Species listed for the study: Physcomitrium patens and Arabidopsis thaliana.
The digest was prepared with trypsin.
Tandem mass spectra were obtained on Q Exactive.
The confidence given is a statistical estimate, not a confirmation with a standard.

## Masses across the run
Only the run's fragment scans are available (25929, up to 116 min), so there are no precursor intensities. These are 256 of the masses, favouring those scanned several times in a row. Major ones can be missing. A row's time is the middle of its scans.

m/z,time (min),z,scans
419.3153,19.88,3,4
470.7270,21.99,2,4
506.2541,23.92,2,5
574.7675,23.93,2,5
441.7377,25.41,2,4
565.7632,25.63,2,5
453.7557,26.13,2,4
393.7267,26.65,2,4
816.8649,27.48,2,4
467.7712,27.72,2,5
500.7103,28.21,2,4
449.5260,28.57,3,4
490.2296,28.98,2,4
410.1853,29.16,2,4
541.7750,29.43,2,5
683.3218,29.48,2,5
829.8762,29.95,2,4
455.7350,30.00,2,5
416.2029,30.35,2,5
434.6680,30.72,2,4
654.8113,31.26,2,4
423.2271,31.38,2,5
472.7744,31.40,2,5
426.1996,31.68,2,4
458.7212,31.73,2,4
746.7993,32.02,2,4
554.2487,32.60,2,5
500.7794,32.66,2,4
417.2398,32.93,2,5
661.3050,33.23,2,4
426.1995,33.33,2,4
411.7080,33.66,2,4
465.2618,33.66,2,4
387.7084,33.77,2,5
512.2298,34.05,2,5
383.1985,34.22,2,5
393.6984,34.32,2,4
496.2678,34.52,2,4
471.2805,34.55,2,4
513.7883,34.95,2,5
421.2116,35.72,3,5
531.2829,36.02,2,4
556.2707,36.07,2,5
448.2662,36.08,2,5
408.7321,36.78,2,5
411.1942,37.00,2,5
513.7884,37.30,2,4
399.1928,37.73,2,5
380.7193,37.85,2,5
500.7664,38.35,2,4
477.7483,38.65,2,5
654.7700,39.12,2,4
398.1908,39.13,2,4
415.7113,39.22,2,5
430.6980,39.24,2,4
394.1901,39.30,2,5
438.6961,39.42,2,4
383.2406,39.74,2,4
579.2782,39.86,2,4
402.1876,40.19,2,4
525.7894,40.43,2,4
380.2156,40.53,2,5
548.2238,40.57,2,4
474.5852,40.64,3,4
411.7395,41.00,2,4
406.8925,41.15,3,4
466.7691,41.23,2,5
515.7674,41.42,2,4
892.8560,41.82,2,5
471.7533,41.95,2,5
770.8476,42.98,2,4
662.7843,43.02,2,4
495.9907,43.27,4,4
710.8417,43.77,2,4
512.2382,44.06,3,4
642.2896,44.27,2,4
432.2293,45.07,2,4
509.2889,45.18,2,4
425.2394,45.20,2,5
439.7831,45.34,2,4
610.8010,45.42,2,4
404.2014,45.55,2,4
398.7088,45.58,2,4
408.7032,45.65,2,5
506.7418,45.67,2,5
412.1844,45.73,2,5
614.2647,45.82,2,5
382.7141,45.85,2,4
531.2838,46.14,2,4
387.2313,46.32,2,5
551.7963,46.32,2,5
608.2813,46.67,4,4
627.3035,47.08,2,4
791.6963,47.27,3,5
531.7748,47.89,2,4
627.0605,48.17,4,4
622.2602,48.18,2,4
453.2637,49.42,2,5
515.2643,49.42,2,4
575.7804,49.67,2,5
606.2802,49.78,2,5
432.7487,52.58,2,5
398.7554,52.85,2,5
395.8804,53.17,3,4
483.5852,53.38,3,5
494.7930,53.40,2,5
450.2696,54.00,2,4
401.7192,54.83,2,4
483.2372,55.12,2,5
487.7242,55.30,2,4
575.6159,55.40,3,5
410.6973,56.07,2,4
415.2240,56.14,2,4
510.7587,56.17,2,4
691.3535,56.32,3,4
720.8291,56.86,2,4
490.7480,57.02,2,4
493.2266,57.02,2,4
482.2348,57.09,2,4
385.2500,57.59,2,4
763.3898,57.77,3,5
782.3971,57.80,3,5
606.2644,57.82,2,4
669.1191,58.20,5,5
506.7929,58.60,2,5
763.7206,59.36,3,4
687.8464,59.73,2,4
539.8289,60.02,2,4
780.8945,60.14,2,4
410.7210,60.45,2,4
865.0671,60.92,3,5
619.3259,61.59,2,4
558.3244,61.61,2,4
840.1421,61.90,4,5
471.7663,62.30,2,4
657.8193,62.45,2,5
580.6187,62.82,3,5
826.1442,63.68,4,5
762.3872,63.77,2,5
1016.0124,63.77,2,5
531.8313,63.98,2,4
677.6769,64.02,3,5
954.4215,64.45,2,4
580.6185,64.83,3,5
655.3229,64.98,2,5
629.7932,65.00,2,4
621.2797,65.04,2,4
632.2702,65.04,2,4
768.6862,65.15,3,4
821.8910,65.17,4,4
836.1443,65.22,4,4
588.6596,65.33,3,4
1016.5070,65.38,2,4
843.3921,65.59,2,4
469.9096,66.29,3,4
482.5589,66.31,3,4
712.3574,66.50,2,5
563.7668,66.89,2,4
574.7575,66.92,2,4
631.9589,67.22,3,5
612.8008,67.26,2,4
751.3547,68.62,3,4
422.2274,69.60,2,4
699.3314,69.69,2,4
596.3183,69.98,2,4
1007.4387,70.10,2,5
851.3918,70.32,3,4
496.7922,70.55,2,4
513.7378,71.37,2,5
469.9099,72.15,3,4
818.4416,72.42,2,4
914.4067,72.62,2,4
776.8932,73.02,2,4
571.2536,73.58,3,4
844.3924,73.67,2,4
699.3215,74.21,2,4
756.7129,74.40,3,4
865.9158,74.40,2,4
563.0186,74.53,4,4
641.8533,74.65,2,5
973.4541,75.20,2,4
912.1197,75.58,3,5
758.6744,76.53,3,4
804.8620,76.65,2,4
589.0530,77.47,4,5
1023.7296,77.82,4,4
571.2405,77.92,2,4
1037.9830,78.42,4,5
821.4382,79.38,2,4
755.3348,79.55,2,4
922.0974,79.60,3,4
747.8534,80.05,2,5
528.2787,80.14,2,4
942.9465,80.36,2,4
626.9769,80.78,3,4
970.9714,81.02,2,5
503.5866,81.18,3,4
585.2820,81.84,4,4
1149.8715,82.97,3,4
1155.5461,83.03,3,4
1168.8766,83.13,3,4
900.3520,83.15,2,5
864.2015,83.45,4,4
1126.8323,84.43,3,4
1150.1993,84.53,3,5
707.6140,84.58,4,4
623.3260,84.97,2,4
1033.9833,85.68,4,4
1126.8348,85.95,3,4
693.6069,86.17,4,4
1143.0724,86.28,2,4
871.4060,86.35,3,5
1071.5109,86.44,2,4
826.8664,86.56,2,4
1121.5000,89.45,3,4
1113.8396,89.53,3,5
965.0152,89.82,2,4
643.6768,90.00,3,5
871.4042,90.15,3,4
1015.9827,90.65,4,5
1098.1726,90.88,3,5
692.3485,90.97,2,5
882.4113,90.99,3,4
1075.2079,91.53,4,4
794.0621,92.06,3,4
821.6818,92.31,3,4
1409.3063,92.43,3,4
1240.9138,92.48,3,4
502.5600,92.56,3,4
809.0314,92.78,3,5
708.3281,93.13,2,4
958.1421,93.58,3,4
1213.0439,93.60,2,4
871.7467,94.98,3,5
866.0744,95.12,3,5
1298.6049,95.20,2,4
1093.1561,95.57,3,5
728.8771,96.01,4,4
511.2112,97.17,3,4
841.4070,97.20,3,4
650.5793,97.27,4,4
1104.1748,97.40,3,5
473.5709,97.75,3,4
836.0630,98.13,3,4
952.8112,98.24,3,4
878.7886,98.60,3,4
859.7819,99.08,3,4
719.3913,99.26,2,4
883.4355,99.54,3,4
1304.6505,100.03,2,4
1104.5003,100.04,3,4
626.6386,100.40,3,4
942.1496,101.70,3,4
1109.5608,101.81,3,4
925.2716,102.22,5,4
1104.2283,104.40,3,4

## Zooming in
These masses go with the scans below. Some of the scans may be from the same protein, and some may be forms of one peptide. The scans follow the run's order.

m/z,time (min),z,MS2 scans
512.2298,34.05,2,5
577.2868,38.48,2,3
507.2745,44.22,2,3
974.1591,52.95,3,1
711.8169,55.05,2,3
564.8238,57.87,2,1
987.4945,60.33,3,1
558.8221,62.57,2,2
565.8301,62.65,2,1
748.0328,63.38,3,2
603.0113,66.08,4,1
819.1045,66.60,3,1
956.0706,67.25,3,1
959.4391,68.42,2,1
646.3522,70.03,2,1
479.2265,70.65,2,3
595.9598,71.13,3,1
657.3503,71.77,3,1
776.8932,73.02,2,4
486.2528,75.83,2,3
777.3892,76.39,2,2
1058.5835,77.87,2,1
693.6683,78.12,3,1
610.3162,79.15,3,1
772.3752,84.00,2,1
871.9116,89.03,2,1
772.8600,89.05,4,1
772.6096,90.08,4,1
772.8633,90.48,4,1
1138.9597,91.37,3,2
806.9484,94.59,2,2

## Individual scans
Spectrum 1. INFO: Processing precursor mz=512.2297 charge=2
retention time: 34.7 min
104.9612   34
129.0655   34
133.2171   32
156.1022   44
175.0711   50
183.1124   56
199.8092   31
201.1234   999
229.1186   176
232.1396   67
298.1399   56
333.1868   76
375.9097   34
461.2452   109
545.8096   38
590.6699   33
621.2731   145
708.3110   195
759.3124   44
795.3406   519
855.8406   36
Fragment annotation: 232.1396 [y2]; 333.1868 [y3]; 461.2452 [y4]; 621.2731 [y5]; 708.3110 [y6]; 795.3406 [y7]; 229.1186 [b2]; 298.1399 [b3-H2O]; 201.1234 [a2]; 175.0711 [int SS]
Best candidate: DLSSC[Carbamidomethyl]QTGR, 99%
Source protein: Uncharacterized protein (LOC112273540, A0A7I4BZP8)

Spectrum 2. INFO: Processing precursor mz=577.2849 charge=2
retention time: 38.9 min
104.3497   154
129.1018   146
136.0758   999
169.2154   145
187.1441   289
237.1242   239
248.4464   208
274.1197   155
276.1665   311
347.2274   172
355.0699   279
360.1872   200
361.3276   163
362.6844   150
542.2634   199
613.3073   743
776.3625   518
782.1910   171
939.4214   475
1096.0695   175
Fragment annotation: 276.1665 [y2]; 542.2634 [y4]; 613.3073 [y5]; 776.3625 [y6]; 939.4214 [y7]; 360.1872 [b3-H2O]; 187.1441 [a2]; 136.0758 [imm. Y]
Best candidate: LTYYAHETR, 99%
Source protein: Dirigent protein (LOC112283835, A0A2K1KEM1)

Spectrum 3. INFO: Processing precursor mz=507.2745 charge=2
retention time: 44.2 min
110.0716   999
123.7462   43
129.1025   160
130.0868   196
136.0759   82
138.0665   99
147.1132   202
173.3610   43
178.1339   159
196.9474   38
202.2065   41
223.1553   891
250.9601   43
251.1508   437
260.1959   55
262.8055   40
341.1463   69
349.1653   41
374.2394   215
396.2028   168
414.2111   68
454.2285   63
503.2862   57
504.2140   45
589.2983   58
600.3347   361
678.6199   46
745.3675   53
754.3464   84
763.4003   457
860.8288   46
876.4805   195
Fragment annotation: 147.1132 [y1]; 260.1959 [y2]; 374.2394 [y4]; 503.2862 [y5]; 600.3347 [y6]; 763.4003 [y7]; 876.4805 [y8]; 251.1508 [b2]; 414.2111 [b3]; 349.1653 [b6^2]; 754.3464 [b7]; 129.1025 [y1-H2O]; 130.0868 [y1-NH3]; 396.2028 [b3-H2O]; 223.1553 [a2]; 341.1463 [int PEGG]; 454.2285 [int PEGGL]; 110.0716 [imm. H]; 136.0759 [imm. Y]
Best candidate: HIYPEGGLK, 99%
Source protein: GDSL-like lipase (gdslll, Q4A3V3)

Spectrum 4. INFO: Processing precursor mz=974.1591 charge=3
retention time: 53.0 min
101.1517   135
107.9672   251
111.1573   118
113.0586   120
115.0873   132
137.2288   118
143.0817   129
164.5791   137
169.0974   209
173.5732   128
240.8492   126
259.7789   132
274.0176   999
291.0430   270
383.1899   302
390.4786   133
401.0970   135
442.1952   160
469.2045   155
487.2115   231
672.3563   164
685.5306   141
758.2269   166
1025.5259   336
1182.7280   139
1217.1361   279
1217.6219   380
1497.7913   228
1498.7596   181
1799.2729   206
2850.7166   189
Fragment annotation: 1497.7913 [y13]; 1025.5259 [y19^2]; 143.0817 [b2]; 487.2115 [b6]; 469.2045 [b6-H2O]; 115.0873 [a2]
Best candidate: AAADSAPAVDPAPASEPVEETKVDEKPVK picked at isotope +2, 60%
Source protein: H15 domain-containing protein (LOC112282747, A9SF83), if the peptide is right

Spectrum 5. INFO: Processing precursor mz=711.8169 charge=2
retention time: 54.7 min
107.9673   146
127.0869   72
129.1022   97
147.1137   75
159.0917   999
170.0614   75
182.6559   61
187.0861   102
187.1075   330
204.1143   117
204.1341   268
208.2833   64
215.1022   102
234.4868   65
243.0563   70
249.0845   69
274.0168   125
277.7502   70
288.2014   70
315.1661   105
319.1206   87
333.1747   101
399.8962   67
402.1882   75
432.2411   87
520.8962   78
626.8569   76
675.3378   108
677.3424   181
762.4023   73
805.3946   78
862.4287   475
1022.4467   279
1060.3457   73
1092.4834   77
Fragment annotation: 147.1137 [y1]; 204.1341 [y2]; 333.1747 [y3]; 432.2411 [y4]; 677.3424 [y7]; 805.3946 [y8]; 862.4287 [y9]; 1022.4467 [y10]; 215.1022 [b2]; 129.1022 [y1-H2O]; 315.1661 [y3-H2O]; 187.1075 [a2]; 159.0917 [imm. W]
Best candidate: DVWC[Carbamidomethyl]GQSGTVEGK, 99%
Source protein: GDSL-like lipase (gdslll, Q4A3V3)

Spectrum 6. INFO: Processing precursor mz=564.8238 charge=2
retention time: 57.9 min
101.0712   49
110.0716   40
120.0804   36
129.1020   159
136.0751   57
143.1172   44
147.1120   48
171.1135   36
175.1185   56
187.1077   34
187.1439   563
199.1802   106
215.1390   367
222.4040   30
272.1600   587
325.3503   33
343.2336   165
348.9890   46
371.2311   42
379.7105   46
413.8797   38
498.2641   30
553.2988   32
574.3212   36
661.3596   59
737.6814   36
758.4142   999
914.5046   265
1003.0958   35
Fragment annotation: 175.1185 [y1]; 661.3596 [y6]; 758.4142 [y7]; 379.7105 [y7^2]; 914.5046 [y9]; 215.1390 [b2]; 272.1600 [b3]; 371.2311 [b4]; 187.1439 [a2]; 343.2336 [a4]; 143.1172 [int LG-CO]; 171.1135 [int LG]; 101.0712 [imm. Q]
Best candidate: TLGVPSQIASR, 99%
Source protein: Phosphatidic acid phosphatase type 2/haloperoxidase domain-containing protein (LOC112274722, A0A2K1INK8)

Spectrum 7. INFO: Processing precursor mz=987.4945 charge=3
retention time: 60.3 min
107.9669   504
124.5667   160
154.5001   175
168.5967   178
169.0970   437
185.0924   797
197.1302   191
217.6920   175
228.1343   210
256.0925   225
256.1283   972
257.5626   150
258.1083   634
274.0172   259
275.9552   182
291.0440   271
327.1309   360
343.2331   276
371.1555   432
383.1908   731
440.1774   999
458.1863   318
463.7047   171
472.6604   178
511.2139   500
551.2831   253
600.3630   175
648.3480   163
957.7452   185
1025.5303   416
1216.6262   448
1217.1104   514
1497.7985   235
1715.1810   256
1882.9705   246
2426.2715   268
Fragment annotation: 343.2331 [y3]; 600.3630 [y5]; 1497.7985 [y13]; 1025.5303 [y19^2]; 1216.6262 [y23^2]; 185.0924 [b2]; 256.1283 [b3]; 371.1555 [b4]; 458.1863 [b5]; 440.1774 [b5-H2O]; 511.2139 [b6-H2O]; 228.1343 [a3]; 169.0970 [int AP]; 258.1083 [int AAD]; 383.1908 [int PAVD]; 551.2831 [int PAVDPA]
Best candidate: [Acetyl]-AAADSAPAVDPAPASEPVEETKVDEKPVK, 90%
Source protein: H15 domain-containing protein (LOC112282747, A9SF83)

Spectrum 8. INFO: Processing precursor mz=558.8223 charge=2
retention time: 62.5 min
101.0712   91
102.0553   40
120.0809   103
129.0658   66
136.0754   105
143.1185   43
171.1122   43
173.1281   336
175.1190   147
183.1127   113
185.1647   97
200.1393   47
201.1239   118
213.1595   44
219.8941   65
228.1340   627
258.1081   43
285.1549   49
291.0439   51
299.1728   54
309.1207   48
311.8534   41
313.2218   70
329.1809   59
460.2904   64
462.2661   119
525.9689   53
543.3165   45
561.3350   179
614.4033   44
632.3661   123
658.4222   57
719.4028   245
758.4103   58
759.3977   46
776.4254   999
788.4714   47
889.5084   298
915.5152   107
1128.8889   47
Fragment annotation: 175.1190 [y1]; 462.2661 [y4]; 561.3350 [y5]; 632.3661 [y6]; 719.4028 [y7]; 776.4254 [y8]; 889.5084 [y9]; 129.0658 [b2]; 228.1340 [b3]; 758.4103 [y8-H2O]; 759.3977 [y8-NH3]; 101.0712 [a2]; 200.1393 [a3]; 143.1185 [int LG-CO]; 171.1122 [int LG]; 173.1281 [int SI-CO]; 183.1127 [int SI-H2O]; 185.1647 [int VL-CO]; 201.1239 [int SI]; 213.1595 [int VL]; 329.1809 [int LGSA]
Best candidate: AGVLGSAVSISR, 99%
Source protein: a variant or close relative of Large ribosomal subunit protein eL22 (LOC112288714, A0A2K1JSX2)

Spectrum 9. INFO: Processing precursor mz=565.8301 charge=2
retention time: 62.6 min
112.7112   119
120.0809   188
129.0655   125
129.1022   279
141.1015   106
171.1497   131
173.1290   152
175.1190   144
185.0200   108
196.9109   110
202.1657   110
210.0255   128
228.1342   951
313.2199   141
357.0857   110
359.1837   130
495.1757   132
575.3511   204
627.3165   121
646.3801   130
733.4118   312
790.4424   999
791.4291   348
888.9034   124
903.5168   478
Fragment annotation: 175.1190 [y1]; 575.3511 [y5]; 646.3801 [y6]; 733.4118 [y7]; 790.4424 [y8]; 903.5168 [y9]; 129.0655 [b2]; 228.1342 [b3]
Best candidate: AGVLGSAVTISR, 99%
Source protein: a variant or close relative of Large ribosomal subunit protein eL22 (LOC112288714, A0A2K1JSX2)

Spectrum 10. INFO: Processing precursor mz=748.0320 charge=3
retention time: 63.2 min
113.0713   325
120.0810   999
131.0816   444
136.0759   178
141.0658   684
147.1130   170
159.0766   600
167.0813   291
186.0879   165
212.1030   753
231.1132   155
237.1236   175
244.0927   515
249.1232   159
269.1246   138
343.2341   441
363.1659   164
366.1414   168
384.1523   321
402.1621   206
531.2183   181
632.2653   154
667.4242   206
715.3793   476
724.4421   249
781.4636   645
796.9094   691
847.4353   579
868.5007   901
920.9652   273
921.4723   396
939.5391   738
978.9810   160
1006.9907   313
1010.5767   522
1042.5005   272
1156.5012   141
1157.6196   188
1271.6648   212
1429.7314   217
Fragment annotation: 147.1130 [y1]; 343.2341 [y3]; 667.4242 [y6]; 724.4421 [y7]; 781.4636 [y8]; 868.5007 [y9]; 939.5391 [y10]; 1010.5767 [y11]; 1157.6196 [y12]; 1271.6648 [y13]; 1429.7314 [y15]; 715.3793 [y15^2]; 796.9094 [y16^2]; 847.4353 [y17^2]; 920.9652 [y18^2]; 1006.9907 [y20^2]; 1042.5005 [y21^2]; 159.0766 [b2]; 402.1621 [b5]; 141.0658 [b2-H2O]; 212.1030 [b3-H2O]; 269.1246 [b4-H2O]; 384.1523 [b5-H2O]; 531.2183 [b6-H2O]; 632.2653 [b7-H2O]; 131.0816 [a2]; 231.1132 [int FT-H2O]; 244.0927 [int AGD]; 249.1232 [int FT]; 363.1659 [int TNF]; 120.0810 [imm. F]; 136.0759 [imm. Y]; 921.4723 [y18^2 M+1]
Best candidate: GTAGDFTYGTNFAASGGPARPVK, 99%
Source protein: GDSL-like lipase (gdslll, Q4A3V3)

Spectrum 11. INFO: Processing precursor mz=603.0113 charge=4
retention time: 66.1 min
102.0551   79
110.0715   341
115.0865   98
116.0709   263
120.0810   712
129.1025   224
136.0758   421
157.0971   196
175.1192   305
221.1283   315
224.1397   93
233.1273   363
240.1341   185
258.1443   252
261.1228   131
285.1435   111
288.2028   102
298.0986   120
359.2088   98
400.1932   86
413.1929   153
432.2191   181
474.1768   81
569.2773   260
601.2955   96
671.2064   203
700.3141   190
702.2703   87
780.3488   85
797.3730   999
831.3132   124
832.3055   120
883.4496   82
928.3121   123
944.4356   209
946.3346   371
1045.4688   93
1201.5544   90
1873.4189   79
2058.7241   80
Fragment annotation: 175.1192 [y1]; 432.2191 [y4]; 569.2773 [y5]; 285.1435 [y5^2]; 700.3141 [y6]; 797.3730 [y7]; 944.4356 [y8]; 1045.4688 [y9]; 1201.5544 [y11]; 601.2955 [y11^2]; 413.1929 [b3]; 702.2703 [b5]; 831.3132 [b6]; 946.3346 [b7]; 780.3488 [y7-NH3]; 928.3121 [b7-H2O]; 129.1025 [int GV-CO]; 157.0971 [int GV]; 233.1273 [int PY-CO]; 240.1341 [int GVT-H2O]; 258.1443 [int GVT]; 261.1228 [int PY]; 298.0986 [int HC[Carbamidomethyl]]; 102.0551 [imm. E]; 110.0715 [imm. H]; 120.0810 [imm. F]; 136.0758 [imm. Y]
Best candidate: FQHC[Carbamidomethyl]EEDPYGVTFPMHAADR picked at isotope +2, 99%
Source protein: GDSL-like lipase (gdslll, Q4A3V3)

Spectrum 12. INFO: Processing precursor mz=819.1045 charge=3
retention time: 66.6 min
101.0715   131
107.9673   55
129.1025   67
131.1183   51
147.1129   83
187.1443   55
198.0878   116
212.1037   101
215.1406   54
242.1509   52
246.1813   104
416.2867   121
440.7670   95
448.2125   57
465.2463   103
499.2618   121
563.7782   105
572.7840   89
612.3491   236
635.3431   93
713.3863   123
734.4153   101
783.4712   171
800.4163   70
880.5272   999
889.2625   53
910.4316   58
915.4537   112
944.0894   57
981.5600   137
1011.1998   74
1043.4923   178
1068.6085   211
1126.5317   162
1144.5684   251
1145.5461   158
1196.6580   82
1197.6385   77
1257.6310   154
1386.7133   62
Fragment annotation: 147.1129 [y1]; 246.1813 [y2]; 416.2867 [y4]; 783.4712 [y8]; 880.5272 [y9]; 440.7670 [y9^2]; 981.5600 [y10]; 1068.6085 [y11]; 1196.6580 [y12]; 499.2618 [b5]; 612.3491 [b6]; 713.3863 [b7]; 800.4163 [b8]; 915.4537 [b9]; 1043.4923 [b10]; 1144.5684 [b11]; 572.7840 [b11^2]; 1257.6310 [b12]; 129.1025 [y1-H2O]; 1126.5317 [b11-H2O]; 563.7782 [b11-H2O^2]; 187.1443 [int LT-CO]; 212.1037 [int PN]; 215.1406 [int LT]; 242.1509 [int LQ]; 465.2463 [int PGPNV]; 101.0715 [imm. Q]
Best candidate: RGEGVLTSDQTLQSTPGPNVGIVK picked at isotope +2, 95%
Source protein: Peroxidase (LOC112277786, A9TSH7)

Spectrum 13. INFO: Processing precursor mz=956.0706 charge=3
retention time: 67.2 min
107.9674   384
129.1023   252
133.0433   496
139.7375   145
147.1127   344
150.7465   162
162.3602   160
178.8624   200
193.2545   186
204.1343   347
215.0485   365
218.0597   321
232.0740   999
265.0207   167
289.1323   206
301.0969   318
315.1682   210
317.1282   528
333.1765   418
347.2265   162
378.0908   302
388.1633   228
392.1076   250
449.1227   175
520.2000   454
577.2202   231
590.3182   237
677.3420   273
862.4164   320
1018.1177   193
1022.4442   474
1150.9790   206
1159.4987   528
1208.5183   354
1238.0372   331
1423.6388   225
Fragment annotation: 147.1127 [y1]; 204.1343 [y2]; 333.1765 [y3]; 590.3182 [y6]; 677.3420 [y7]; 862.4164 [y9]; 1022.4442 [y10]; 1208.5183 [y11]; 1159.4987 [y21^2]; 232.0740 [b2]; 392.1076 [b3]; 449.1227 [b4]; 129.1023 [y1-H2O]; 315.1682 [y3-H2O]; 1150.9790 [y21-NH3^2]; 218.0597 [int C[Carbamidomethyl]G]; 317.1282 [int C[Carbamidomethyl]GV]; 378.0908 [int C[Carbamidomethyl]C[Carbamidomethyl]G]; 133.0433 [imm. C(cam)]
Best candidate: AC[Carbamidomethyl]C[Carbamidomethyl]GVGGDYNFNKDVWC[Carbamidomethyl]GQSGTVEGK picked at isotope +1, 80%
Source protein: GDSL-like lipase (gdslll, Q4A3V3), if the peptide is right

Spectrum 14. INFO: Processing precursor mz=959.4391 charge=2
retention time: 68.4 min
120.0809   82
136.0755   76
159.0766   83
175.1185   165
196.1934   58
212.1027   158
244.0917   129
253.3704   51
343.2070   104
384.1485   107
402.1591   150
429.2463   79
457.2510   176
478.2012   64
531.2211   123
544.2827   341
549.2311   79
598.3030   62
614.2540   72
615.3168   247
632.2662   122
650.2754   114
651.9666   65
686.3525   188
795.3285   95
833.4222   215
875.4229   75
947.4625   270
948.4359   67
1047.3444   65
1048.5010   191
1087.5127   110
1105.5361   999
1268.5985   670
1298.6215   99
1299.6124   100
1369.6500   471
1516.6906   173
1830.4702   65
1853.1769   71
Relative to scan 10, the neutral mass is about 324.21 Da lighter. Shared peaks include that scan's b2 and b5. Moved by the same mass: that scan's y6 to 343.2070 (y3 here), y8 to 457.2510 (y5 here), y9 to 544.2827 (y6 here), y10 to 615.3168 (y7 here), y11 to 686.3525 (y8 here).
Fragment annotation: 175.1185 [y1]; 343.2070 [y3]; 457.2510 [y5]; 544.2827 [y6]; 615.3168 [y7]; 686.3525 [y8]; 833.4222 [y9]; 947.4625 [y10]; 1048.5010 [y11]; 1105.5361 [y12]; 1268.5985 [y13]; 1369.6500 [y14]; 1516.6906 [y15]; 159.0766 [b2]; 402.1591 [b5]; 549.2311 [b6]; 650.2754 [b7]; 1087.5127 [y12-H2O]; 212.1027 [b3-H2O]; 384.1485 [b5-H2O]; 531.2211 [b6-H2O]; 632.2662 [b7-H2O]; 795.3285 [b8-H2O]; 244.0917 [int AGD]; 120.0809 [imm. F]; 136.0755 [imm. Y]
Best candidate: GTAGDFTYGTNFAASGGPAR, 99%
Source protein: GDSL-like lipase (gdslll, Q4A3V3)

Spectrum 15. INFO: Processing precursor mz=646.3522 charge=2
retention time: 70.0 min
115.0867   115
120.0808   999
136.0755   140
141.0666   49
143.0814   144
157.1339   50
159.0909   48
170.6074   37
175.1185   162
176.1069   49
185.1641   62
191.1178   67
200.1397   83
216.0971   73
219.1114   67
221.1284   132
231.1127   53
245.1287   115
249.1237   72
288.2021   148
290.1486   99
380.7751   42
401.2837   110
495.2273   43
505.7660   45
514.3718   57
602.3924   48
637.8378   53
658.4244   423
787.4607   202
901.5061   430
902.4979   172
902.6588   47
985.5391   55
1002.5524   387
Fragment annotation: 175.1185 [y1]; 288.2021 [y2]; 401.2837 [y3]; 514.3718 [y4]; 658.4244 [y6]; 787.4607 [y7]; 901.5061 [y8]; 1002.5524 [y9]; 143.0814 [b2]; 290.1486 [b3]; 985.5391 [y9-NH3]; 115.0867 [a2]; 637.8378 [precursor-NH3^2]; 191.1178 [int AF-CO]; 216.0971 [int TN]; 219.1114 [int AF]; 221.1284 [int FT-CO]; 231.1127 [int FT-H2O]; 249.1237 [int FT]; 120.0808 [imm. F]
Best candidate: AAFTNEGSILIR, 99%
Source protein: Uncharacterized protein (LOC112273540, A0A7I4BZP8)

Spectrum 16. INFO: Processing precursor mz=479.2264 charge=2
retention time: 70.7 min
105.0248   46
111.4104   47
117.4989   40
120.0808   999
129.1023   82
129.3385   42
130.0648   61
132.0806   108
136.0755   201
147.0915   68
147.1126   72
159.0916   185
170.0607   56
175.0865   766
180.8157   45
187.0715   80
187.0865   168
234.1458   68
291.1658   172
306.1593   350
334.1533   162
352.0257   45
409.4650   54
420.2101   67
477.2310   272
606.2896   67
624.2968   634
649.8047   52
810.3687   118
Fragment annotation: 147.1126 [y1]; 234.1458 [y2]; 291.1658 [y3]; 420.2101 [y4]; 477.2310 [y5]; 624.2968 [y6]; 810.3687 [y7]; 334.1533 [b2]; 129.1023 [y1-H2O]; 606.2896 [y6-H2O]; 306.1593 [a2]; 187.0715 [int GE]; 120.0808 [imm. F]; 159.0916 [imm. W]
Best candidate: FWFGEGSK, 99%
Source protein: Dirigent protein (LOC112283835, A0A2K1KEM1)

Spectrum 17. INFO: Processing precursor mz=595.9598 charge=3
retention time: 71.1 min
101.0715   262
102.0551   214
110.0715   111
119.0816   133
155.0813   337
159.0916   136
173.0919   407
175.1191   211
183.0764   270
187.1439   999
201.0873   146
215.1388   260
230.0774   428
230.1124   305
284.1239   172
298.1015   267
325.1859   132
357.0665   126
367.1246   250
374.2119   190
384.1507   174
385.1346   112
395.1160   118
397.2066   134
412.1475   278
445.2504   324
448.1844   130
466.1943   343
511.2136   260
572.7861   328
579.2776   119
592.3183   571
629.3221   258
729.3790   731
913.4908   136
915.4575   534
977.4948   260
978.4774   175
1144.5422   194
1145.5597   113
Fragment annotation: 175.1191 [y1]; 374.2119 [y3]; 445.2504 [y4]; 592.3183 [y5]; 729.3790 [y6]; 915.4575 [y7]; 572.7861 [y9^2]; 629.3221 [y10^2]; 201.0873 [b2]; 183.0764 [b2-H2O]; 298.1015 [b3-H2O]; 412.1475 [b4-H2O]; 511.2136 [b5-H2O]; 102.0551 [a1]; 173.0919 [a2]; 187.1439 [int IT-CO]; 215.1388 [int IT]; 230.0774 [int DN]; 230.1124 [int TQ]; 101.0715 [imm. Q]; 110.0715 [imm. H]; 159.0916 [imm. W]
Best candidate: EADNVITQWHFAAQR, 99%
Source protein: Phosphatidic acid phosphatase type 2/haloperoxidase domain-containing protein (LOC112274722, A0A2K1INK8)

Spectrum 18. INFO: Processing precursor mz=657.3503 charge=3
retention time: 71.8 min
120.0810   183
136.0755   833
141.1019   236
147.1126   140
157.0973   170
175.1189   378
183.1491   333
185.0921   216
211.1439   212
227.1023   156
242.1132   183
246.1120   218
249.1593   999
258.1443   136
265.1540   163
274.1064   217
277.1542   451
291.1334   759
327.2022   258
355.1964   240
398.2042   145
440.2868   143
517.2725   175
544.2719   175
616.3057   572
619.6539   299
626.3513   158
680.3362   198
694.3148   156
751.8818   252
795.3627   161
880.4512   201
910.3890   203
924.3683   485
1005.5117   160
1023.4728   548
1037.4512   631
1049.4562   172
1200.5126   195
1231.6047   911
Fragment annotation: 147.1126 [y1]; 544.2719 [y5]; 1005.5117 [y9]; 1231.6047 [y11]; 616.3057 [y11^2]; 751.8818 [y14^2]; 880.4512 [y17^2]; 619.6539 [y18^3]; 211.1439 [b2]; 355.1964 [b4]; 626.3513 [b7]; 258.1443 [y2-H2O]; 183.1491 [a2]; 327.2022 [a4]; 242.1132 [int PSG]; 120.0810 [imm. F]
Best candidate: LPSGLSALPESAFRPGNEK, 90%
Source protein: Leucine-rich repeat-containing N-terminal plant-type domain-containing protein (LOC112273894, A0A7I4CB87)

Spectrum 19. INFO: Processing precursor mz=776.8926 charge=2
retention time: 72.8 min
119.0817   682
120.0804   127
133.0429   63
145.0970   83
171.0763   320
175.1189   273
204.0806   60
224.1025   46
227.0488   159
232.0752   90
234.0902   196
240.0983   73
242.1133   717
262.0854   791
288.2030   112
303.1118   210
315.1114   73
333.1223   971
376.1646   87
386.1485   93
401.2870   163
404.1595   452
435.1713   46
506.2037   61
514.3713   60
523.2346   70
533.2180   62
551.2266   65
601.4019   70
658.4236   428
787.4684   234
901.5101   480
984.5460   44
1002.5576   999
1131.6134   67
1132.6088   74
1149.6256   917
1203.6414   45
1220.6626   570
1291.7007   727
Against scan 15, the neutral mass is about 261.08 Da heavier. Recurring here: that scan's y1, y2, y3, y4, y6, y7, y8 and y9. Shifted by that mass: that scan's b2 to 404.1595 (b4 here), b3 to 551.2266 (b5 here).
Fragment annotation: 175.1189 [y1]; 288.2030 [y2]; 401.2870 [y3]; 514.3713 [y4]; 601.4019 [y5]; 658.4236 [y6]; 787.4684 [y7]; 901.5101 [y8]; 1002.5576 [y9]; 1149.6256 [y10]; 1220.6626 [y11]; 1291.7007 [y12]; 262.0854 [b2]; 333.1223 [b3]; 404.1595 [b4]; 551.2266 [b5]; 984.5460 [y9-H2O]; 1131.6134 [y10-H2O]; 1132.6088 [y10-NH3]; 1203.6414 [y11-NH3]; 315.1114 [b3-H2O]; 386.1485 [b4-H2O]; 533.2180 [b5-H2O]; 234.0902 [a2]; 376.1646 [a4]; 523.2346 [a5]; 204.0806 [int C[Carbamidomethyl]A-CO]; 232.0752 [int C[Carbamidomethyl]A]; 303.1118 [int C[Carbamidomethyl]AA]; 120.0804 [imm. F]; 133.0429 [imm. C(cam)]
Best candidate: TC[Carbamidomethyl]AAFTNEGSILIR, 99%
Source protein: Uncharacterized protein (LOC112273540, A0A7I4BZP8)

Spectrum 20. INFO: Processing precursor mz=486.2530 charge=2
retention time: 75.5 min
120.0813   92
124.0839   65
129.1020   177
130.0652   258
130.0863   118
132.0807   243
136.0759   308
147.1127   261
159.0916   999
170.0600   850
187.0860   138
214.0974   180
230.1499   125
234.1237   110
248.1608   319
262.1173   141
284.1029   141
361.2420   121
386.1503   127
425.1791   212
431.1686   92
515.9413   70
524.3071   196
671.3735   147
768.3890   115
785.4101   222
Fragment annotation: 147.1127 [y1]; 248.1608 [y2]; 361.2420 [y3]; 524.3071 [y4]; 671.3735 [y5]; 785.4101 [y6]; 129.1020 [y1-H2O]; 130.0863 [y1-NH3]; 230.1499 [y2-H2O]; 768.3890 [y6-NH3]; 284.1029 [b2-NH3]; 431.1686 [b3-NH3]; 234.1237 [int NF-CO]; 262.1173 [int NF]; 425.1791 [int NFY]; 120.0813 [imm. F]; 136.0759 [imm. Y]; 159.0916 [imm. W]
Best candidate: WNFYLTK, 99%
Source protein: Dirigent protein (LOC112283835, A0A2K1KEM1)

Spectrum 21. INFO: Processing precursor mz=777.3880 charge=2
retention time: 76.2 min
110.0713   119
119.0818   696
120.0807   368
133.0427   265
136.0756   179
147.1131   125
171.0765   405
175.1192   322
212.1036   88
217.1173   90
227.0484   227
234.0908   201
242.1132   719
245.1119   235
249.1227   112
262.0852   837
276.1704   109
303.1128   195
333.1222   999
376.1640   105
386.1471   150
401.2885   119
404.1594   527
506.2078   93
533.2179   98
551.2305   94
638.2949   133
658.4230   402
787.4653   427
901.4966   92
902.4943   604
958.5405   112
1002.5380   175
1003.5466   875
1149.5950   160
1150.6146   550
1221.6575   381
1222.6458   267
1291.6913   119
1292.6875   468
Against scan 19, this peptide measures about 0.99 Da heavier. Shared peaks include scan 19's b2, b3, b4, b5, y1, y3, y6 and y7. Shifted by that mass: that scan's y8 to 902.4943, y9 to 1003.5466, y10 to 1150.6146, y11 to 1221.6575, y12 to 1292.6875.
Fragment annotation: 175.1192 [y1]; 401.2885 [y3]; 658.4230 [y6]; 787.4653 [y7]; 902.4943 [y8]; 1003.5466 [y9]; 1150.6146 [y10]; 1221.6575 [y11]; 1292.6875 [y12]; 262.0852 [b2]; 333.1222 [b3]; 404.1594 [b4]; 551.2305 [b5]; 386.1471 [b4-H2O]; 533.2179 [b5-H2O]; 234.0908 [a2]; 376.1640 [a4]; 249.1227 [int FT]; 303.1128 [int C[Carbamidomethyl]AA]; 120.0807 [imm. F]; 133.0427 [imm. C(cam)]
Best candidate: TC[Carbamidomethyl]AAFTN[Deamidated]EGSILIR, 99%
Source protein: Uncharacterized protein (LOC112273540, A0A7I4BZP8)

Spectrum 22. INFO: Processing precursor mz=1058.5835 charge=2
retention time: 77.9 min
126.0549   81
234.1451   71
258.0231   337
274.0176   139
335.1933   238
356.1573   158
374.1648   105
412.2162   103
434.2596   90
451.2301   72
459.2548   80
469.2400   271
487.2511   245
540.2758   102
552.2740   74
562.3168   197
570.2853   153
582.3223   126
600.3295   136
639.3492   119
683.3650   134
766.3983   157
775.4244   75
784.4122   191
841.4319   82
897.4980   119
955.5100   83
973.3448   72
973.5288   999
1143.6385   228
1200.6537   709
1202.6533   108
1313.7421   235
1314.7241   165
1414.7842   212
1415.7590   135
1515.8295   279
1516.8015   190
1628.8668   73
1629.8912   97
Fragment annotation: 234.1451 [y2]; 335.1933 [y3]; 434.2596 [y4]; 562.3168 [y5]; 775.4244 [y8]; 973.5288 [y10]; 1143.6385 [y12]; 1200.6537 [y13]; 1313.7421 [y14]; 1414.7842 [y15]; 1515.8295 [y16]; 487.2511 [b6]; 600.3295 [b7]; 955.5100 [y10-H2O]; 469.2400 [b6-H2O]; 582.3223 [b7-H2O]; 683.3650 [b8-H2O]; 784.4122 [b9-H2O]; 897.4980 [b10-H2O]; 459.2548 [a6]; 412.2162 [int PTGGV]; 540.2758 [int PTGGVQ]
Best candidate: ITGSGALTTIGGLPTGGVQVTSK picked at isotope +1, 99%
Source protein: Dirigent protein (LOC112282276, A0A2K1KKR4)

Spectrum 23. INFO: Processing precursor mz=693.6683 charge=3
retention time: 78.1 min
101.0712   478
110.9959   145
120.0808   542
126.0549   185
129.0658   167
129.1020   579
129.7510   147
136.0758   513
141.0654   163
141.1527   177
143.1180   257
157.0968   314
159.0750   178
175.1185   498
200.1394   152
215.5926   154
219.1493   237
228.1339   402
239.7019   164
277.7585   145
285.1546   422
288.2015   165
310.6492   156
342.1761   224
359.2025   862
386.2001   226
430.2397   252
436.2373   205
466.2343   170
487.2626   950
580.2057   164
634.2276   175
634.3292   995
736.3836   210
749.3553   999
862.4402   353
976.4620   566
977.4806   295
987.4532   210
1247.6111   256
Fragment annotation: 175.1185 [y1]; 359.2025 [y3]; 430.2397 [y4]; 487.2626 [y5]; 634.3292 [y6]; 749.3553 [y7]; 862.4402 [y8]; 157.0968 [b2]; 285.1546 [b3]; 342.1761 [y3-NH3]; 129.1020 [a2]; 129.0658 [int GA]; 141.0654 [int TG-H2O]; 159.0750 [int TG]; 200.1394 [int VQ-CO]; 228.1339 [int VQ]; 386.2001 [int TGIN]; 101.0712 [imm. Q]; 120.0808 [imm. F]
Best candidate: GVQC[Carbamidomethyl]SGSGVTGINLDFGAPSR, 90%
Source protein: Leucine-rich repeat-containing N-terminal plant-type domain-containing protein (LOC112273894, A0A7I4CB87)

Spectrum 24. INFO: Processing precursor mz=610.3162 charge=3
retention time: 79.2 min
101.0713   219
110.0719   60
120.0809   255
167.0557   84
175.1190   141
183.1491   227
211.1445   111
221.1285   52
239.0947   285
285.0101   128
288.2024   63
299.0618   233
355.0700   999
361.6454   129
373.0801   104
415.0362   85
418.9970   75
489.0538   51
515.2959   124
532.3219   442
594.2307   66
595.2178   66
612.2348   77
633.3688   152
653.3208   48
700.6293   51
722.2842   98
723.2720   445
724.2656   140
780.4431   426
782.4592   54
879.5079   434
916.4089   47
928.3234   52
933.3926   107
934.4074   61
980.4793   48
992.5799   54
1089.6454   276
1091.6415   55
Fragment annotation: 175.1190 [y1]; 288.2024 [y2]; 532.3219 [y4]; 633.3688 [y5]; 780.4431 [y6]; 879.5079 [y7]; 992.5799 [y8]; 1089.6454 [y9]; 612.2348 [b6]; 515.2959 [y4-NH3]; 594.2307 [b6-H2O]; 595.2178 [b6-NH3]; 722.2842 [b7-H2O]; 723.2720 [b7-NH3]; 361.6454 [b7-H2O^2]; 933.3926 [b9-NH3]; 101.0713 [a1]; 183.1491 [int PI-CO]; 211.1445 [int PI]; 110.0719 [imm. H]; 120.0809 [imm. F]
Best candidate: QGDSSHQPIVFTPFLR, 99%
Source protein: Phosphatidic acid phosphatase type 2/haloperoxidase domain-containing protein (LOC112274722, A0A2K1INK8)

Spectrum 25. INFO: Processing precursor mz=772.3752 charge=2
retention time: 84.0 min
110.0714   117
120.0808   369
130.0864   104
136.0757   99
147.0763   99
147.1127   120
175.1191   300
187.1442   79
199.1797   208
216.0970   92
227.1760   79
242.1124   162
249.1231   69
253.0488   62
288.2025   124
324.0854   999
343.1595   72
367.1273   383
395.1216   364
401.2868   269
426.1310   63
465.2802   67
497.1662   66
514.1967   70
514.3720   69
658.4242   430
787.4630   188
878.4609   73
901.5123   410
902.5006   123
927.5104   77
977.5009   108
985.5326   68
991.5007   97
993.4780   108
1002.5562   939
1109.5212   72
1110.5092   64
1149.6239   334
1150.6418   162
Against scan 19, this peptide measures about 9.03 Da lighter. Recurring here: scan 19's y2, y3, y4, y6, y7, y8, y9 and y10. Shifted by that mass: scan 19's b2 to 253.0488, b3 to 324.0854, b4 to 395.1216.
Fragment annotation: 175.1191 [y1]; 288.2025 [y2]; 401.2868 [y3]; 514.3720 [y4]; 658.4242 [y6]; 787.4630 [y7]; 901.5123 [y8]; 1002.5562 [y9]; 1149.6239 [y10]; 253.0488 [b2]; 324.0854 [b3]; 395.1216 [b4]; 985.5326 [y9-NH3]; 367.1273 [a4]; 199.1797 [int IL-CO]; 216.0970 [int TN]; 227.1760 [int IL]; 249.1231 [int FT]; 120.0808 [imm. F]
Best candidate: TC[Trioxidation]AAFTNEGSILIR, 90%
Source protein: Uncharacterized protein (LOC112273540, A0A7I4BZP8)

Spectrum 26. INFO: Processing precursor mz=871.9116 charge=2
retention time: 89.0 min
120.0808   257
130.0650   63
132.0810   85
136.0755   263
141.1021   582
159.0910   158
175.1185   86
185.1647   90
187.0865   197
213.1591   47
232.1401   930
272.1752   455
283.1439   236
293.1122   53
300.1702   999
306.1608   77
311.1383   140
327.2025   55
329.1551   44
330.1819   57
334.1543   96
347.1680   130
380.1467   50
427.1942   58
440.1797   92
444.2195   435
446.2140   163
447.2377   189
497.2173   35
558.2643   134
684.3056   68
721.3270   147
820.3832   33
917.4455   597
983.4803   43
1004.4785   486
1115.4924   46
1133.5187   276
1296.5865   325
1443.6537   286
Fragment annotation: 175.1185 [y1]; 232.1401 [y2]; 347.1680 [y3]; 444.2195 [y4]; 558.2643 [y5]; 721.3270 [y6]; 917.4455 [y8]; 1004.4785 [y9]; 1133.5187 [y10]; 1296.5865 [y11]; 1443.6537 [y12]; 300.1702 [b2]; 447.2377 [b3]; 329.1551 [y3-H2O]; 427.1942 [y4-NH3]; 272.1752 [a2]; 283.1439 [int FY-CO]; 293.1122 [int YE]; 306.1608 [int WF-CO]; 311.1383 [int FY]; 334.1543 [int WF]; 380.1467 [int YES]; 440.1797 [int FYE]; 497.2173 [int WFY]; 120.0808 [imm. F]; 136.0755 [imm. Y]; 159.0910 [imm. W]
Best candidate: LWFYESPVYNPN[Deamidated]GR, 98%
Source protein: GDSL-like lipase (gdslll, Q4A3V3)

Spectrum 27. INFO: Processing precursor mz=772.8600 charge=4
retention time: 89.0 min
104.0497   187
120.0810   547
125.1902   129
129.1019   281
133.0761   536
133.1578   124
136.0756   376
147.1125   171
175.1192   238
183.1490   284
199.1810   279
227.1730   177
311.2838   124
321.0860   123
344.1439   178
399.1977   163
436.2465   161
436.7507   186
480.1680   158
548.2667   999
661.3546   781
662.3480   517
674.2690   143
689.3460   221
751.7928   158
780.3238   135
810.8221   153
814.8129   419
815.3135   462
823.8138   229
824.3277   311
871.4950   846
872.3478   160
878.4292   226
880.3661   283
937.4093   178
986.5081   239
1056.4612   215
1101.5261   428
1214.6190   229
Fragment annotation: 147.1125 [y1]; 548.2667 [y6]; 661.3546 [y7]; 871.4950 [y9]; 436.2465 [y9^2]; 986.5081 [y10]; 1101.5261 [y11]; 1214.6190 [y12]; 1056.4612 [b8]; 824.3277 [b14^2]; 937.4093 [b16^2]; 129.1019 [y1-H2O]; 815.3135 [b14-H2O^2]; 872.3478 [b15-NH3^2]; 199.1810 [int LL-CO]; 227.1730 [int LL]; 344.1439 [int LDD]; 120.0810 [imm. F]; 436.7507 [y9^2 M+1]
Best candidate: LHFHDC[Carbamidomethyl]FVN[Deamidated]GC[Carbamidomethyl]DGSLLLDDPILGGTGEK picked at isotope +1, 45%; or LHFHDC[Carbamidomethyl]FVNGC[Carbamidomethyl]DGSLLLDDPILGGTGEK picked at isotope +2, 45%
The 1 Da shift has two readings: isotope or deamidation.
Source protein: Peroxidase (LOC112277786, A9TSH7)

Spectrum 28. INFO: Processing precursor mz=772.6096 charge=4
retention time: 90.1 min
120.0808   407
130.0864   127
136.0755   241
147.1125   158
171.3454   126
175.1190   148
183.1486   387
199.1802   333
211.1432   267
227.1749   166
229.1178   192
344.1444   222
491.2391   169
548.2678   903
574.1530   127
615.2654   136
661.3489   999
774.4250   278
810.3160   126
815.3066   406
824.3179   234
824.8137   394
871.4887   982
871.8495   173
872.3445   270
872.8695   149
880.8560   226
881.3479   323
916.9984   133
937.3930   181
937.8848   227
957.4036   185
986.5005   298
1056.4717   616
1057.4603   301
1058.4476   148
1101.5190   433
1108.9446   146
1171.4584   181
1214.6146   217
Fragment annotation: 147.1125 [y1]; 491.2391 [y5]; 548.2678 [y6]; 661.3489 [y7]; 774.4250 [y8]; 871.4887 [y9]; 986.5005 [y10]; 1214.6146 [y12]; 957.4036 [b7]; 1056.4717 [b8]; 824.3179 [b14^2]; 880.8560 [b15^2]; 937.3930 [b16^2]; 130.0864 [y1-NH3]; 815.3066 [b14-H2O^2]; 871.8495 [b15-H2O^2]; 872.3445 [b15-NH3^2]; 183.1486 [int PI-CO]; 199.1802 [int LL-CO]; 211.1432 [int PI]; 227.1749 [int LL]; 229.1178 [int LD]; 344.1444 [int LDD]; 120.0808 [imm. F]; 824.8137 [b14^2 M+1]
Best candidate: LHFHDC[Carbamidomethyl]FVN[Deamidated]GC[Carbamidomethyl]DGSLLLDDPILGGTGEK, 80%
Source protein: Peroxidase (LOC112277786, A9TSH7), if the peptide is right

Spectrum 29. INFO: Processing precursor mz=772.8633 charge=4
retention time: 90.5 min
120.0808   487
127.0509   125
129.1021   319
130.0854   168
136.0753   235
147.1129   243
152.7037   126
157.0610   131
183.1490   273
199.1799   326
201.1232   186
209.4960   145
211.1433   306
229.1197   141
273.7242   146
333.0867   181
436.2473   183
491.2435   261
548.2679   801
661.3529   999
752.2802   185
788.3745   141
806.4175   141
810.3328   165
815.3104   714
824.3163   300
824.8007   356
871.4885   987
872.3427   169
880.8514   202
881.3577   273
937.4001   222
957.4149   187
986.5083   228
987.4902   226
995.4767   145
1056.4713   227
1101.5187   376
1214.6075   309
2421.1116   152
Fragment annotation: 147.1129 [y1]; 491.2435 [y5]; 548.2679 [y6]; 661.3529 [y7]; 871.4885 [y9]; 436.2473 [y9^2]; 986.5083 [y10]; 1214.6075 [y12]; 810.3328 [b6]; 957.4149 [b7]; 1056.4713 [b8]; 752.2802 [b12^2]; 824.3163 [b14^2]; 880.8514 [b15^2]; 937.4001 [b16^2]; 129.1021 [y1-H2O]; 130.0854 [y1-NH3]; 2421.1116 [y23-NH3]; 815.3104 [b14-H2O^2]; 872.3427 [b15-NH3^2]; 183.1490 [int PI-CO]; 201.1232 [int SL]; 211.1433 [int PI]; 229.1197 [int LD]; 333.0867 [int N[Deamidated]GC[Carbamidomethyl]]; 120.0808 [imm. F]; 881.3577 [b15^2 M+1]
Best candidate: LHFHDC[Carbamidomethyl]FVN[Deamidated]GC[Carbamidomethyl]DGSLLLDDPILGGTGEK picked at isotope +1, 90%
Source protein: Peroxidase (LOC112277786, A9TSH7)

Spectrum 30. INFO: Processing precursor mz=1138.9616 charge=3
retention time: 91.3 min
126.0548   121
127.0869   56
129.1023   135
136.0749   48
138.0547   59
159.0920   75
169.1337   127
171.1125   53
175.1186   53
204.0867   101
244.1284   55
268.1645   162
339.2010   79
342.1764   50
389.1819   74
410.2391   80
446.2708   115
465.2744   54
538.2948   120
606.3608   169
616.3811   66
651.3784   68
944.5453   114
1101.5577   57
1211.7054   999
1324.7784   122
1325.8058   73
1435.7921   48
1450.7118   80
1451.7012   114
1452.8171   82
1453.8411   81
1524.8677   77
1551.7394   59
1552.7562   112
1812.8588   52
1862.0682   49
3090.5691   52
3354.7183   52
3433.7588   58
Fragment annotation: 175.1186 [y1]; 446.2708 [y4]; 616.3811 [y6]; 944.5453 [y9]; 1211.7054 [y12]; 606.3608 [y12^2]; 1324.7784 [y13]; 1862.0682 [y19]; 171.1125 [b2]; 1450.7118 [b16]; 1101.5577 [b24^2]; 244.1284 [int DK]; 268.1645 [int PVA]; 339.2010 [int QLP]; 342.1764 [int AAAQ]; 410.2391 [int AQLP]; 538.2948 [int PVAAAQ]
Best candidate: GLDKPGNTGGPTANAVTPVAAAQLPGLNTLGISLAR picked at isotope +2, 40%; or GLDKPGN[Deamidated]TGGPTANAVTPVAAAQLPGLNTLGISLAR picked at isotope +1, 20%; or GLDKPGNTGGPTAN[Deamidated]AVTPVAAAQLPGLNTLGISLAR picked at isotope +1, 20%; or GLDKPGNTGGPTANAVTPVAAAQ[Deamidated]LPGLNTLGISLAR picked at isotope +1, 5%
The 1 Da shift has two readings: isotope or deamidation.
Source protein: Germin-like protein (LOC112294727, A0A2K1J4V7)

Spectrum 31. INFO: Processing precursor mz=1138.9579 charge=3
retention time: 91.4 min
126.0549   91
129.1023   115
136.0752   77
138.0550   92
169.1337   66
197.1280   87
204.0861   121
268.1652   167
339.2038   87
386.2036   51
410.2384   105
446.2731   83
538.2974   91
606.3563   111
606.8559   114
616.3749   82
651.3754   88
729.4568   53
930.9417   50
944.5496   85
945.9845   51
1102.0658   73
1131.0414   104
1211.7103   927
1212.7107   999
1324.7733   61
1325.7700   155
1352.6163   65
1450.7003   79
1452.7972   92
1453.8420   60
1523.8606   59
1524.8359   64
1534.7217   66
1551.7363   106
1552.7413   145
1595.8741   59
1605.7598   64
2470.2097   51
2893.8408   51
Fragment annotation: 446.2731 [y4]; 616.3749 [y6]; 729.4568 [y7]; 944.5496 [y9]; 1211.7103 [y12]; 606.3563 [y12^2]; 1324.7733 [y13]; 1523.8606 [y15]; 1552.7413 [b17]; 945.9845 [b21^2]; 1102.0658 [b24^2]; 1534.7217 [b17-H2O]; 268.1652 [int PVA]; 339.2038 [int QLP]; 386.2036 [int GLNT]; 410.2384 [int AQLP]; 538.2974 [int PVAAAQ]; 606.8559 [y12^2 M+1]; 1212.7107 [y12 M+1]; 1325.7700 [y13 M+1]
Best candidate: GLDKPGNTGGPTAN[Deamidated]AVTPVAAAQLPGLNTLGISLAR picked at isotope +1, 30%; or GLDKPGN[Deamidated]TGGPTANAVTPVAAAQLPGLNTLGISLAR picked at isotope +1, 30%
Source protein: Germin-like protein (LOC112294727, A0A2K1J4V7), if the peptide is right

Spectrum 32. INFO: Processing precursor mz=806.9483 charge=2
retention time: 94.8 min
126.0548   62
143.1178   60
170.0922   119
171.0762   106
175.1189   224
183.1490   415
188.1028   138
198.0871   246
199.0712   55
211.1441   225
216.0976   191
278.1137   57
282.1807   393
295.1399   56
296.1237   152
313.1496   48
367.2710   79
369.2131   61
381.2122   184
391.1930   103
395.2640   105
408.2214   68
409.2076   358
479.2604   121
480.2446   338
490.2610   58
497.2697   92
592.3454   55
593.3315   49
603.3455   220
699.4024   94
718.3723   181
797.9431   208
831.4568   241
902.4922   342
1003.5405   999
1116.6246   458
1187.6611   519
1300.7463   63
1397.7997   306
Fragment annotation: 175.1189 [y1]; 391.1930 [y3]; 490.2610 [y4]; 603.3455 [y5]; 718.3723 [y6]; 831.4568 [y7]; 902.4922 [y8]; 1003.5405 [y9]; 1116.6246 [y10]; 1187.6611 [y11]; 1300.7463 [y12]; 1397.7997 [y13]; 699.4024 [y13^2]; 216.0976 [b2]; 313.1496 [b3]; 497.2697 [b5]; 198.0871 [b2-H2O]; 199.0712 [b2-NH3]; 295.1399 [b3-H2O]; 296.1237 [b3-NH3]; 408.2214 [b4-H2O]; 409.2076 [b4-NH3]; 479.2604 [b5-H2O]; 480.2446 [b5-NH3]; 592.3454 [b6-H2O]; 593.3315 [b6-NH3]; 188.1028 [a2]; 797.9431 [precursor-H2O^2]; 183.1490 [int PI-CO]; 211.1441 [int PI]; 282.1807 [int PIA]; 369.2131 [int SPIA]; 395.2640 [int PIAI]
Best candidate: QSPIAITALDLVTDR, 99%
Source protein: Carbonic anhydrase (LOC112278061, A0A7I4FIW7)

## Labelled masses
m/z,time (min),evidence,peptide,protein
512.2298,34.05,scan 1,DLSSC[Carbamidomethyl]QTGR,Uncharacterized protein (A0A7I4BZP8)
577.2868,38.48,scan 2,LTYYAHETR,Dirigent protein (A0A2K1KEM1)
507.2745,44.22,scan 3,HIYPEGGLK,gdslll
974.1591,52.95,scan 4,AAADSAPAVDPAPASEPVEETKVDEKPVK picked at isotope +2 (uncertain),"H15 domain-containing protein (A9SF83), if the peptide is right"
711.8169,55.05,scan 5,DVWC[Carbamidomethyl]GQSGTVEGK,gdslll
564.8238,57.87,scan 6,TLGVPSQIASR,Phosphatidic acid phosphatase type 2/haloperoxidase domain-containing protein (A0A2K1INK8)
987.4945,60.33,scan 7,[Acetyl]-AAADSAPAVDPAPASEPVEETKVDEKPVK,H15 domain-containing protein (A9SF83)
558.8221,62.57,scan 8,AGVLGSAVSISR,a variant or close relative of Large ribosomal subunit protein eL22 (A0A2K1JSX2)
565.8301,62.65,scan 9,AGVLGSAVTISR,a variant or close relative of Large ribosomal subunit protein eL22 (A0A2K1JSX2)
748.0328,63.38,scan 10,GTAGDFTYGTNFAASGGPARPVK,gdslll
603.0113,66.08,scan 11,FQHC[Carbamidomethyl]EEDPYGVTFPMHAADR picked at isotope +2,gdslll
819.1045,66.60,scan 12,RGEGVLTSDQTLQSTPGPNVGIVK picked at isotope +2,Peroxidase (A9TSH7)
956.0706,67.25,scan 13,AC[Carbamidomethyl]C[Carbamidomethyl]GVGGDYNFNKDVWC[Carbamidomethyl]GQSGTVEGK picked at isotope +1 (uncertain),"gdslll, if the peptide is right"
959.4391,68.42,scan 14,GTAGDFTYGTNFAASGGPAR,gdslll
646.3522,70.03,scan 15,AAFTNEGSILIR,Uncharacterized protein (A0A7I4BZP8)
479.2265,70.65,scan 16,FWFGEGSK,Dirigent protein (A0A2K1KEM1)
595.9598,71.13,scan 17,EADNVITQWHFAAQR,Phosphatidic acid phosphatase type 2/haloperoxidase domain-containing protein (A0A2K1INK8)
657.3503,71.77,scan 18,LPSGLSALPESAFRPGNEK,Leucine-rich repeat-containing N-terminal plant-type domain-containing protein (A0A7I4CB87)
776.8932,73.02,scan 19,TC[Carbamidomethyl]AAFTNEGSILIR,Uncharacterized protein (A0A7I4BZP8)
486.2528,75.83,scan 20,WNFYLTK,Dirigent protein (A0A2K1KEM1)
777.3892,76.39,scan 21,TC[Carbamidomethyl]AAFTN[Deamidated]EGSILIR,Uncharacterized protein (A0A7I4BZP8)
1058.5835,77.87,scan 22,ITGSGALTTIGGLPTGGVQVTSK picked at isotope +1,Dirigent protein (A0A2K1KKR4)
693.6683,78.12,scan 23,GVQC[Carbamidomethyl]SGSGVTGINLDFGAPSR,Leucine-rich repeat-containing N-terminal plant-type domain-containing protein (A0A7I4CB87)
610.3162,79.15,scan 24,QGDSSHQPIVFTPFLR,Phosphatidic acid phosphatase type 2/haloperoxidase domain-containing protein (A0A2K1INK8)
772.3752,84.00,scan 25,TC[Trioxidation]AAFTNEGSILIR,Uncharacterized protein (A0A7I4BZP8)
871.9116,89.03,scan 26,LWFYESPVYNPN[Deamidated]GR,gdslll
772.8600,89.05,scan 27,LHFHDC[Carbamidomethyl]FVN[Deamidated]GC[Carbamidomethyl]DGSLLLDDPILGGTGEK picked at isotope +1 (uncertain),Peroxidase (A9TSH7)
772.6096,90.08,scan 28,LHFHDC[Carbamidomethyl]FVN[Deamidated]GC[Carbamidomethyl]DGSLLLDDPILGGTGEK (uncertain),"Peroxidase (A9TSH7), if the peptide is right"
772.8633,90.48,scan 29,LHFHDC[Carbamidomethyl]FVN[Deamidated]GC[Carbamidomethyl]DGSLLLDDPILGGTGEK picked at isotope +1,Peroxidase (A9TSH7)
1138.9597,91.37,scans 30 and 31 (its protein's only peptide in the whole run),GLDKPGNTGGPTANAVTPVAAAQLPGLNTLGISLAR picked at isotope +2 (uncertain),Germin-like protein (A0A2K1J4V7) (rests on one peptide)
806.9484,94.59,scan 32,QSPIAITALDLVTDR,Carbonic anhydrase (A0A7I4FIW7)

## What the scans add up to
- Scans 1, 15, 19, 21 and 25: 3 peptides of Uncharacterized protein (LOC112273540, A0A7I4BZP8). These scans cover residues 82-104 of its 217 residues.
- Scans 2, 16 and 20: 3 peptides of Dirigent protein (LOC112283835, A0A2K1KEM1). These scans cover residues 32-40, 110-117 and 172-178 of its 179 residues.
- Scans 3, 5, 10, 11, 14 and 26: 6 peptides of GDSL-like lipase (gdslll, Q4A3V3). These scans cover residues 55-74, 100-122, 150-163, 343-355 and 395-403 of its 415 residues. Scan 13 may belong here too.
- Scans 6, 17 and 24: 3 peptides of Phosphatidic acid phosphatase type 2/haloperoxidase domain-containing protein (LOC112274722, A0A2K1INK8). These scans cover residues 30-44, 48-58 and 301-316 of its 417 residues.
- Scans 8 and 9: 2 peptides of Large ribosomal subunit protein eL22 (LOC112288714, A0A2K1JSX2) or of its close relatives.
- Scans 12, 27 and 29: 2 peptides of Peroxidase (LOC112277786, A9TSH7). These scans cover residues 65-92 and 262-285 of its 336 residues. Scan 28 may belong here too.
- Scans 18 and 23: 2 peptides of Leucine-rich repeat-containing N-terminal plant-type domain-containing protein (LOC112273894, A0A7I4CB87). These scans cover residues 94-114 and 311-329 of its 340 residues.